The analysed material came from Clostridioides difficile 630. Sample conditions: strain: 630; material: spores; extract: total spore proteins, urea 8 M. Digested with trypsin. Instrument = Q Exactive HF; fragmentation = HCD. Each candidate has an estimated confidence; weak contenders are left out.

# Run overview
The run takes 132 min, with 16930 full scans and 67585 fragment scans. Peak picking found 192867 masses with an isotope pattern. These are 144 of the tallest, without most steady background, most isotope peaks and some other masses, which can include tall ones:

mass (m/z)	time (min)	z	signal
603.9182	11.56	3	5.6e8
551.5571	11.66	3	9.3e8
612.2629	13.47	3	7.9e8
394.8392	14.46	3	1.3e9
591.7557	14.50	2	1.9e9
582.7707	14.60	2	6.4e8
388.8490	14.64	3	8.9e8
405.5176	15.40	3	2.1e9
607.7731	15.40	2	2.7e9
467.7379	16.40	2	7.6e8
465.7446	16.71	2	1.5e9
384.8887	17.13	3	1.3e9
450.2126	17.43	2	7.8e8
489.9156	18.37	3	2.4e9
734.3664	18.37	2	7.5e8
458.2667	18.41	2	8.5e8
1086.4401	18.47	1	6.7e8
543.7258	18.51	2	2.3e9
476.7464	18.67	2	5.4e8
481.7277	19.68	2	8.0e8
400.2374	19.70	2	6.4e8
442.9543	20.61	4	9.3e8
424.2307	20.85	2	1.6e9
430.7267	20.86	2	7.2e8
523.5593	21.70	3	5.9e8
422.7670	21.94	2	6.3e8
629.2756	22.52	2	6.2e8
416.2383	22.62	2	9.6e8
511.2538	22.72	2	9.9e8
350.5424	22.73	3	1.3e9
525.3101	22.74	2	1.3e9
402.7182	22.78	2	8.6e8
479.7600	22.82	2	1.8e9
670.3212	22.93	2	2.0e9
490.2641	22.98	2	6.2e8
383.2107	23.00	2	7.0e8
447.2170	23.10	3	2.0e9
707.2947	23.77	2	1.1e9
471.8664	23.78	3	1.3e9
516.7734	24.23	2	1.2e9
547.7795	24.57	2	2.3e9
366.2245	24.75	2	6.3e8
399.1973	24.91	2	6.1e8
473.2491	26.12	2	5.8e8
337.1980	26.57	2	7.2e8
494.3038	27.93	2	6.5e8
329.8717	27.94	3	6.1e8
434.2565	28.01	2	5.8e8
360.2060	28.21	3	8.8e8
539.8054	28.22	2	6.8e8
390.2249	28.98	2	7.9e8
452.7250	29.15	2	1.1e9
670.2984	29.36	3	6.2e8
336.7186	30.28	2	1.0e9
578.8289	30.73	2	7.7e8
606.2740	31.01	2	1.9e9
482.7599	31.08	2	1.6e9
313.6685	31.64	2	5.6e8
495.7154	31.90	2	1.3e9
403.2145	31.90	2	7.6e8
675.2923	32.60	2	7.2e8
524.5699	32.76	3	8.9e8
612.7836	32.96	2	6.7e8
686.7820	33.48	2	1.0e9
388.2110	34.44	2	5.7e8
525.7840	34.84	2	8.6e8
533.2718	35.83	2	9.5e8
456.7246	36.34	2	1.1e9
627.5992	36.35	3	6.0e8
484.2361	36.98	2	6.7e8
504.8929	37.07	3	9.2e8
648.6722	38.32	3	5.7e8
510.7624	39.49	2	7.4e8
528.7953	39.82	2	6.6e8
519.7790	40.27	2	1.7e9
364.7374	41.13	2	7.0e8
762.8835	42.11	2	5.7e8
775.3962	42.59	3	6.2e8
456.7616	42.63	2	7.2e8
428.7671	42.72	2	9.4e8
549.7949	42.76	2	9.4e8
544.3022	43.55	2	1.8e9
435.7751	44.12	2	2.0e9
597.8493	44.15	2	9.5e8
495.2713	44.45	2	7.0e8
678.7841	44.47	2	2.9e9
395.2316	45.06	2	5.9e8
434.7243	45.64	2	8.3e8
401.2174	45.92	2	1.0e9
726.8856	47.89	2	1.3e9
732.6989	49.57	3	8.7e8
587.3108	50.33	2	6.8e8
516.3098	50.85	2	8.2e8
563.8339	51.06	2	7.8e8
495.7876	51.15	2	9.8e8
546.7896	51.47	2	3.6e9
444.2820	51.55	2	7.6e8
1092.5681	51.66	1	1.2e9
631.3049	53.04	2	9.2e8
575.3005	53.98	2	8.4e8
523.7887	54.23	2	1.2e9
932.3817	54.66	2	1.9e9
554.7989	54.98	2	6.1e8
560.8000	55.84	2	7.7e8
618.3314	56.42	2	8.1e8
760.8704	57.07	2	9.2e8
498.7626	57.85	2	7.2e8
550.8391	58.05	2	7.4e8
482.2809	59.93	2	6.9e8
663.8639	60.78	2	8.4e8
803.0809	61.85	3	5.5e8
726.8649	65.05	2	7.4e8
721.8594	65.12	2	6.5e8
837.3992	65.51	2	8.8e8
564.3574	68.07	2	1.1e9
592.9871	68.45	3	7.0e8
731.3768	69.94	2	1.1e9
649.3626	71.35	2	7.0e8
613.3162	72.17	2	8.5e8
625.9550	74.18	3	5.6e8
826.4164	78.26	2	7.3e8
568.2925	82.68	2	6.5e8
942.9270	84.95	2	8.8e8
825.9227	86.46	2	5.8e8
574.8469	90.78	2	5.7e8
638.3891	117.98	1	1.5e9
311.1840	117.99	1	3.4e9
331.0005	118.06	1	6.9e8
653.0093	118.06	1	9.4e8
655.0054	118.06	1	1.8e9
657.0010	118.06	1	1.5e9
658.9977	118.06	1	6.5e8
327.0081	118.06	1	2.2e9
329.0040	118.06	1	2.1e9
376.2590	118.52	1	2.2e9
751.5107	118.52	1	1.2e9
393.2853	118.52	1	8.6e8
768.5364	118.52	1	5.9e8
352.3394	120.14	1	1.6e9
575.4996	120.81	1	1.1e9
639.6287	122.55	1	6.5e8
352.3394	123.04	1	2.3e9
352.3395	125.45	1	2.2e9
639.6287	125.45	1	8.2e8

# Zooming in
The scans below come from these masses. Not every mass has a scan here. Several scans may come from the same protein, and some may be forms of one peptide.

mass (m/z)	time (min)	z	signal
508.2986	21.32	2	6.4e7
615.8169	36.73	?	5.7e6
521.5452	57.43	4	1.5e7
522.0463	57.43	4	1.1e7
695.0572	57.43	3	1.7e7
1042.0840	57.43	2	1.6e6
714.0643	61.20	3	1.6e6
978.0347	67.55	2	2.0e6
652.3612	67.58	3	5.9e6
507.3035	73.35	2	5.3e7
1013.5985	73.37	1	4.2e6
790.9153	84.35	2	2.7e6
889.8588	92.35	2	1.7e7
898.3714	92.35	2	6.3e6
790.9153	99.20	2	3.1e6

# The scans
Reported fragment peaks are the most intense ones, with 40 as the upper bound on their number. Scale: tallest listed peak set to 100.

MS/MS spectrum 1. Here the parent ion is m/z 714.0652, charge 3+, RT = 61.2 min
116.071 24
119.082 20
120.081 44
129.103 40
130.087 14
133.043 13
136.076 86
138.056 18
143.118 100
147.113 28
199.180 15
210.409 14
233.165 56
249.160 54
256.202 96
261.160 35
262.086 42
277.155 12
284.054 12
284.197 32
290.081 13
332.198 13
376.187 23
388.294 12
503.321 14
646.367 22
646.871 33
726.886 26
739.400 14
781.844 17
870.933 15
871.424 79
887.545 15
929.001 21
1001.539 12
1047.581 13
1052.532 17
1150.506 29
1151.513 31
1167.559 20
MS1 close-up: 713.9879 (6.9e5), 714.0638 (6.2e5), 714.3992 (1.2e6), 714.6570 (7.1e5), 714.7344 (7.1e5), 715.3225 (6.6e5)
Explained peaks:
143.118  a1
256.202  a2
129.103  y1-H2O
284.197  b2
147.113  y1
929.001  y17++
887.545  y8
503.321  y4
130.087  y1-NH3
133.043  imm(C(cam))
1047.581  y9
388.294  y3
Assignment: (cam)-LIVTTHASNVC(cam)GTLIDIKK (prob. 35%)
From: cysteine desulfurase (CD630_36700, Q181S2), if the peptide is right

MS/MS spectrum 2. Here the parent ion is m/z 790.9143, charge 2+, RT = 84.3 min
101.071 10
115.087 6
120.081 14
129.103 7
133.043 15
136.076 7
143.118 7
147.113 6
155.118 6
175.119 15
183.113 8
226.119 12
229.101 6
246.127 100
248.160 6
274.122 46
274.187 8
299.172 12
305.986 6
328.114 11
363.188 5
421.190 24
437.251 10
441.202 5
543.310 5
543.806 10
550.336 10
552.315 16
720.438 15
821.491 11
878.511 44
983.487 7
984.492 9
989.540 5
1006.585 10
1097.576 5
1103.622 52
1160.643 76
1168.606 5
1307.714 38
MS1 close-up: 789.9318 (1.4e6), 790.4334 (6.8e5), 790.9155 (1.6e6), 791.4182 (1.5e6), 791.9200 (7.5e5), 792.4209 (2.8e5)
Explained peaks:
246.127  a2
1160.643  y11
1103.622  y10
274.122  b2
878.511  y8
1307.714  y12
421.190  b3
552.315  y10++
720.438  y6
175.119  y1
133.043  a1
120.081  imm(F)
226.119  internal PQ
821.491  y7
543.806  y10-NH3++
550.336  y4
101.071  imm(Q)
437.251  y3
274.187  y2
136.076  imm(Y)
543.310  y10-H2O++
989.540  y9-NH3
Assignment: C(cam)LFGPQGTGILYVR (prob. 99%)
From: cysteine desulfurase (CD630_36700, Q181S2)

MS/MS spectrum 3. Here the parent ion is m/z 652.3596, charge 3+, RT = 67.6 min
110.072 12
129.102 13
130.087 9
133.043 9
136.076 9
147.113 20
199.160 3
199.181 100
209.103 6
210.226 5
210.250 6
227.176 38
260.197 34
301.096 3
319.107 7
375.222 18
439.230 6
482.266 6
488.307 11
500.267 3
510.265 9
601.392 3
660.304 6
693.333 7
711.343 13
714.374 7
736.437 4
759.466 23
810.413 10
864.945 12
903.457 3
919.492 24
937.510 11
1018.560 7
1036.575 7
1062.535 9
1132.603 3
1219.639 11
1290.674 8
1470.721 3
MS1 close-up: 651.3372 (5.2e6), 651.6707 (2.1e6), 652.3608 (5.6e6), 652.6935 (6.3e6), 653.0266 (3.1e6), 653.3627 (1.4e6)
Explained peaks:
199.181  a2
227.176  b2
260.197  y2
919.492  y8
759.466  y7
147.113  y1
375.222  y3
129.102  y1-H2O
110.072  imm(H)
864.945  y16++
1219.639  y11
937.510  b9
488.307  y4
133.043  imm(C(cam))
130.087  y1-NH3
1290.674  y12
714.374  y13++
319.107  internal C(cam)GT
1036.575  b10
1018.560  y9
439.230  internal VTTH
209.103  internal HA
736.437  b7
601.392  y5
301.096  internal C(cam)GT-H2O
1132.603  y10
Assignment: LIVTTHASNVC(cam)GTLIDIK (prob. 99%)
From: cysteine desulfurase (CD630_36700, Q181S2)

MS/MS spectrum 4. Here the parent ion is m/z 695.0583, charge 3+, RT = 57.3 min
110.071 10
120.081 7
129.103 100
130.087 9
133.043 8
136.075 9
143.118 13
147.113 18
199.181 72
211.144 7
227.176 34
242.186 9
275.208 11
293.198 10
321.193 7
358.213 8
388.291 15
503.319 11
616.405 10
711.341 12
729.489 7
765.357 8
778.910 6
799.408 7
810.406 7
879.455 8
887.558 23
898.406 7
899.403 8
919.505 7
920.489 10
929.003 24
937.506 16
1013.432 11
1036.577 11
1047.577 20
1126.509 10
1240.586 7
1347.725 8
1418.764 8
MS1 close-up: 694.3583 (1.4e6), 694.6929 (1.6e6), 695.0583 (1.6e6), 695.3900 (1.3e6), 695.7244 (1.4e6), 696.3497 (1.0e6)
Compared with scan 3, the neutral mass is about 128.10 Da heavier. Recurring here: scan 3's b2, b9, b10 and y1. Moved by the same mass: that scan's y2 to 388.291 (y3 here), y3 to 503.319 (y4 here), y4 to 616.405 (y5 here), y5 to 729.489 (y6 here), y7 to 887.558 (y8 here).
Explained peaks:
129.103  y1-H2O
199.181  a2
227.176  b2
929.003  y17++
887.558  y8
1047.577  y9
147.113  y1
937.506  b9
388.291  y3
275.208  y2
1036.577  b10
503.319  y4
616.405  y5
920.489  b9-NH3
110.071  imm(H)
242.186  internal IK
130.087  y1-NH3
1347.725  y12
879.455  y16++
133.043  imm(C(cam))
1418.764  y13
729.489  y6
919.505  b9-H2O
Assignment: LIVTTHASNVC(cam)GTLIDIKK (prob. 99%)
From: cysteine desulfurase (CD630_36700, Q181S2)

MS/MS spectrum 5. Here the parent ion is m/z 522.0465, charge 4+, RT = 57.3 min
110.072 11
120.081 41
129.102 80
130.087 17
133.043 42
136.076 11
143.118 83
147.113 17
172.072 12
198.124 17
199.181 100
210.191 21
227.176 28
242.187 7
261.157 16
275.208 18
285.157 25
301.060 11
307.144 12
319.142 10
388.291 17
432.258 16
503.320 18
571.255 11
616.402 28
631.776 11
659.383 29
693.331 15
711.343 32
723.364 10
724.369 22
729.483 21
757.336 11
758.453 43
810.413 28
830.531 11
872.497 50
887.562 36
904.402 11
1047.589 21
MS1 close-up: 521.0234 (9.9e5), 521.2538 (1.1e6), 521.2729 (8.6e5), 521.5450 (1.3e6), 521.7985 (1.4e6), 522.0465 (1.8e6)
Explained peaks:
199.181  a2
129.102  y1-H2O
133.043  imm(C(cam))
887.562  y8
227.176  b2
616.402  y5
729.483  y6
1047.589  y9
503.320  y4
275.208  y2
147.113  y1
388.291  y3
130.087  y1-NH3
110.072  imm(H)
830.531  y7
Assignment: LIVTTHASNVC(cam)GTLIDIKK at M+2 (prob. 98%)
From: cysteine desulfurase (CD630_36700, Q181S2)

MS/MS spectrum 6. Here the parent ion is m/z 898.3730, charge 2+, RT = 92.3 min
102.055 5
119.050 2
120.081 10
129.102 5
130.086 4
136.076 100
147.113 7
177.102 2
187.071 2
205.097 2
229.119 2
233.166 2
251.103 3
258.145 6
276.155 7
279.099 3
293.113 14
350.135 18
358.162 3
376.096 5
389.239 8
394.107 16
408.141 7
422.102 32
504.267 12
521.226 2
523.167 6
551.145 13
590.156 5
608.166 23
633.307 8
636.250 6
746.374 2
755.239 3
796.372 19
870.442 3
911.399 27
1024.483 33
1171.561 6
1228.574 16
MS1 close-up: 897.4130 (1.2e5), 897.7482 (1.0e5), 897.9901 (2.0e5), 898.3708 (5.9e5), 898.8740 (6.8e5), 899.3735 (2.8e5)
Explained peaks:
136.076  imm(Y)
1024.483  y8
911.399  y7
796.372  y6
350.135  internal YEG
1228.574  y10
293.113  internal YE
504.267  y4
120.081  imm(F)
633.307  y5
389.239  y3
147.113  y1
408.141  internal DYE
276.155  y2
258.145  y2-H2O
523.167  internal DYED
1171.561  y9
129.102  y1-H2O
102.055  imm(E)
130.086  y1-NH3
251.103  internal DY-CO
358.162  internal EDL
279.099  internal DY
177.102  internal GF-CO
229.119  internal LD
205.097  internal GF
187.071  internal EG
521.226  internal LDYE
Assignment: C(cam)DYEGFLDYEDLEK (prob. 99%)
From: cysteine desulfurase (CD630_36700, Q181S2)

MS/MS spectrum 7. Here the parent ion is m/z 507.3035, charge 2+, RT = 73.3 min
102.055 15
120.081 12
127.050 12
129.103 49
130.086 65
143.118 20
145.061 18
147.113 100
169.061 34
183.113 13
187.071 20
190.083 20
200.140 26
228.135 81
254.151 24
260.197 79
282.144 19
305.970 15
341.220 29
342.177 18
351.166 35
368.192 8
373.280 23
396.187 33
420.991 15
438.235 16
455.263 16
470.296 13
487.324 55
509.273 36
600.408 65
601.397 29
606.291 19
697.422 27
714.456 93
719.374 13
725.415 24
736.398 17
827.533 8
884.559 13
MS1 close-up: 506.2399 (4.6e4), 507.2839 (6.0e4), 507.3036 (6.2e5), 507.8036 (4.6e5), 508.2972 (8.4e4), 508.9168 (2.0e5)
Explained peaks:
147.113  y1
714.456  y6
228.135  internal LN
260.197  y2
130.086  y1-NH3
600.408  y5
487.324  y4
129.103  y1-H2O
509.273  b5-H2O
169.061  b2-H2O
396.187  b4-H2O
341.220  internal LNL
697.422  y6-NH3
200.140  internal LN-CO
373.280  y3
187.071  b2
282.144  b3-H2O
342.177  internal NLN
736.398  b7-H2O
455.263  internal LNLN
102.055  a1
470.296  y4-NH3
884.559  y8
827.533  y7
Assignment: EGLNLNILK (prob. 99%)
From: cysteine desulfurase (CD630_36700, Q181S2)

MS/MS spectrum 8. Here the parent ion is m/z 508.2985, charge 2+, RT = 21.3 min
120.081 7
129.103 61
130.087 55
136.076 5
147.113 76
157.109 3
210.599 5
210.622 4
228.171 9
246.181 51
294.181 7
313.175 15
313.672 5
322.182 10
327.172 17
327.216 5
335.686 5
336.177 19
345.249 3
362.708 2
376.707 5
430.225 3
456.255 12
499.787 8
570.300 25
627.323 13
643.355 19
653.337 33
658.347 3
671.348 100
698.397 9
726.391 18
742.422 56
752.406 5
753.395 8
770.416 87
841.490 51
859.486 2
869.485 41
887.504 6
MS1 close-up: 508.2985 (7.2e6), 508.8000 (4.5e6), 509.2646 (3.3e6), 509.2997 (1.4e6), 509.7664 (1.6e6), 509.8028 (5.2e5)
Explained peaks:
671.348  b6
770.416  b7
147.113  y1
129.103  y1-H2O
742.422  a7
130.087  y1-NH3
841.490  a8
246.181  y2
869.485  b8
653.337  b6-H2O
570.300  b5
643.355  a6
336.177  b6++
327.172  b6-H2O++
456.255  b4
228.171  y2-H2O
753.395  b7-NH3
499.787  precursor-NH3++
327.216  b3
376.707  b7-H2O++
752.406  b7-H2O
345.249  y3
859.486  y8
Assignment: RGIENTVVK (prob. 99%)
From: cysteine desulfurase (CD630_36700, Q181S2)

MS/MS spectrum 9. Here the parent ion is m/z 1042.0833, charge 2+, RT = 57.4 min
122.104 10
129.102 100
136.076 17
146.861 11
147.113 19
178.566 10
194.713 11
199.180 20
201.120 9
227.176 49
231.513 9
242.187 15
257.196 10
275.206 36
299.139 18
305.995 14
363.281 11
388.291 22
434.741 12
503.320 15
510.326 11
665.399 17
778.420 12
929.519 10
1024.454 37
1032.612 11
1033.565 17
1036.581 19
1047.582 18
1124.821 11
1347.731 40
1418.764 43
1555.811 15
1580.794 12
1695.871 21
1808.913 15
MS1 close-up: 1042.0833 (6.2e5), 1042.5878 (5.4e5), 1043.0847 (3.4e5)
Same neutral mass as scan 4, in a different charge state and at about the same time. The peaks in common include scan 4's b10, y1, y2, y3, y4, y9, y12 and y13.
Explained peaks:
129.102  y1-H2O
227.176  b2
1418.764  y13
1347.731  y12
275.206  y2
388.291  y3
1695.871  b16
199.180  a2
1036.581  b10
147.113  y1
1047.582  y9
665.399  b6
1033.565  precursor-NH3++
503.320  y4
242.187  internal IK
1555.811  y14
778.420  y14++
510.326  b5-H2O
257.196  y2-H2O
Assignment: LIVTTHASNVC(cam)GTLIDIKK (prob. 99%)
From: cysteine desulfurase (CD630_36700, Q181S2)

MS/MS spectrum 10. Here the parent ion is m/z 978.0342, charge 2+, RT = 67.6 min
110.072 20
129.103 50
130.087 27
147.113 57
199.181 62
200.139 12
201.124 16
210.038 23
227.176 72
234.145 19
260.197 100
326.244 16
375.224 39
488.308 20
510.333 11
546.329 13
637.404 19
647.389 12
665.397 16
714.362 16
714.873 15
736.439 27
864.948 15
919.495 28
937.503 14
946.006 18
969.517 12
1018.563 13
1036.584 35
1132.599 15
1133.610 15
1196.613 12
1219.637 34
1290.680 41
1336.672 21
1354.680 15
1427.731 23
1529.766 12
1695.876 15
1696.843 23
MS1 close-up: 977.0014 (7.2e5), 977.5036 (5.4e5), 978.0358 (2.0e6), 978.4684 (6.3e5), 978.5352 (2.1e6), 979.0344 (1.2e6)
Same neutral mass as scan 3, at another charge and at about the same time. The peaks in common include scan 3's y4, y8, y9, y10, y11, y12, y13++ and y16++.
Explained peaks:
260.197  y2
227.176  b2
199.181  a2
147.113  y1
129.103  y1-H2O
1290.680  y12
375.224  y3
1036.584  b10
1219.637  y11
919.495  y8
130.087  y1-NH3
736.439  b7
1427.731  y13
1336.672  b13-H2O
488.308  y4
110.072  imm(H)
637.404  a6
326.244  b3
201.124  internal VT
714.362  y13++
665.397  b6
1133.610  y10 M+1
864.948  y16++
1695.876  b16
1132.599  y10
1354.680  b13
937.503  b9
1018.563  y9
969.517  precursor-NH3++
647.389  b6-H2O
1196.613  b11
510.333  b5-H2O
Assignment: LIVTTHASNVC(cam)GTLIDIK (prob. 99%)
From: cysteine desulfurase (CD630_36700, Q181S2)

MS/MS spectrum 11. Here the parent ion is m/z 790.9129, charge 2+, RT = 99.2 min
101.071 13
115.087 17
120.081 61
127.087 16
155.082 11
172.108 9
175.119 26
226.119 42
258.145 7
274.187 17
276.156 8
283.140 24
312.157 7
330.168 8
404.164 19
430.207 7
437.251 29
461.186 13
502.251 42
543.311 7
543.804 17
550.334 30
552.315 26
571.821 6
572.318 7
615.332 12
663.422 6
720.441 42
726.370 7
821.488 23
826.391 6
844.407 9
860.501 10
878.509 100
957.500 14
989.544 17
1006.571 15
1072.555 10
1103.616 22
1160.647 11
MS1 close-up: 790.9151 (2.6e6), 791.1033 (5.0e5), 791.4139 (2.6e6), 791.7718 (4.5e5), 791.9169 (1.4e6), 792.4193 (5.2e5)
The same precursor as scan 2, but 15 min later. The peaks in common include scan 2's y3, y4, y6, y7, y8, y10, y10++ and y11.
Explained peaks:
878.509  y8
120.081  imm(F)
720.441  y6
226.119  internal PQ
550.334  y4
437.251  y3
175.119  y1
552.315  y10++
283.140  internal GPQ
821.488  y7
1103.616  y10
274.187  y2
543.804  y10-NH3++
989.544  y9-NH3
127.087  internal GP-CO
1006.571  y9
101.071  imm(Q)
1160.647  y11
155.082  internal GP
860.501  y8-H2O
543.311  y10-H2O++
572.318  y11-NH3++
430.207  internal FGPQ
663.422  y5
571.821  y11-H2O++
Assignment: C(cam)LFGPQGTGILYVR (prob. 99%)
From: cysteine desulfurase (CD630_36700, Q181S2)

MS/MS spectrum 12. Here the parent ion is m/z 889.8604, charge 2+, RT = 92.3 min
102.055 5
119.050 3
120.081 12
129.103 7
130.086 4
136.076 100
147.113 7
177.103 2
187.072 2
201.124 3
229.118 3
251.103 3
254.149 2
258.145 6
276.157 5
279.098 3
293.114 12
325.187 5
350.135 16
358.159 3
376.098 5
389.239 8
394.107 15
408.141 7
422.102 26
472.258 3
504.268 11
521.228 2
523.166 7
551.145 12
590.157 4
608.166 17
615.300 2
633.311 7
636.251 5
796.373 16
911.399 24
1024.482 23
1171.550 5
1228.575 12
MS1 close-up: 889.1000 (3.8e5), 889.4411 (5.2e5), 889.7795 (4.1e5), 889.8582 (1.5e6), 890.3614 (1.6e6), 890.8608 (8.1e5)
Against scan 6, this peptide measures about 17.03 Da lighter. The peaks in common include that scan's y3, y4, y5, y6, y7, y8, y9 and y10.
Explained peaks:
136.076  imm(Y)
422.102  b3
911.399  y7
1024.482  y8
608.166  b5
350.135  internal YEG
796.373  y6
394.107  a3
293.114  internal YE
1228.575  y10
551.145  b4
120.081  imm(F)
504.268  y4
389.239  y3
633.311  y5
129.103  y1-H2O
408.141  internal DYE
523.166  internal DYED
147.113  y1
258.145  y2-H2O
102.055  imm(E)
276.157  y2
1171.550  y9
130.086  y1-NH3
590.157  b5-H2O
358.159  internal EDL
279.098  internal DY
229.118  internal LD
251.103  internal DY-CO
201.124  internal LD-CO
187.072  internal EG
615.300  y5-H2O
521.228  internal LDYE
Assignment: C(pyrocam)DYEGFLDYEDLEK (prob. 70%)
From: cysteine desulfurase (CD630_36700, Q181S2), if the peptide is right

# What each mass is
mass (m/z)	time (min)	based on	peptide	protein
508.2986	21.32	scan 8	RGIENTVVK	cysteine desulfurase (Q181S2)
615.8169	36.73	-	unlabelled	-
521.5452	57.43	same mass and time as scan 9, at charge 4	LIVTTHASNVC(cam)GTLIDIKK	cysteine desulfurase (Q181S2)
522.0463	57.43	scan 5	LIVTTHASNVC(cam)GTLIDIKK at M+2	cysteine desulfurase (Q181S2)
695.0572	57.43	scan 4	LIVTTHASNVC(cam)GTLIDIKK	cysteine desulfurase (Q181S2)
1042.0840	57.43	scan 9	LIVTTHASNVC(cam)GTLIDIKK	cysteine desulfurase (Q181S2)
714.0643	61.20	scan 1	(cam)-LIVTTHASNVC(cam)GTLIDIKK (only a guess)	cysteine desulfurase (Q181S2), if the peptide is right
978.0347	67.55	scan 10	LIVTTHASNVC(cam)GTLIDIK	cysteine desulfurase (Q181S2)
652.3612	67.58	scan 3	LIVTTHASNVC(cam)GTLIDIK	cysteine desulfurase (Q181S2)
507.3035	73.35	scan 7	EGLNLNILK	cysteine desulfurase (Q181S2)
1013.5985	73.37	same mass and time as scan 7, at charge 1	EGLNLNILK	cysteine desulfurase (Q181S2)
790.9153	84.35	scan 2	C(cam)LFGPQGTGILYVR	cysteine desulfurase (Q181S2)
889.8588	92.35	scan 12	C(pyrocam)DYEGFLDYEDLEK (uncertain)	cysteine desulfurase (Q181S2), if the peptide is right
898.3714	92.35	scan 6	C(cam)DYEGFLDYEDLEK	cysteine desulfurase (Q181S2)
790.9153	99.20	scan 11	C(cam)LFGPQGTGILYVR	cysteine desulfurase (Q181S2)

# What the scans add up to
- Scans 2, 3, 4, 5, 6, 7, 8, 9, 10 and 11: 6 peptides of cysteine desulfurase (CD630_36700, Q181S2). These scans cover residues 110-132, 140-158 and 200-222 of its 380 residues. Scans 1 and 12 may belong here too.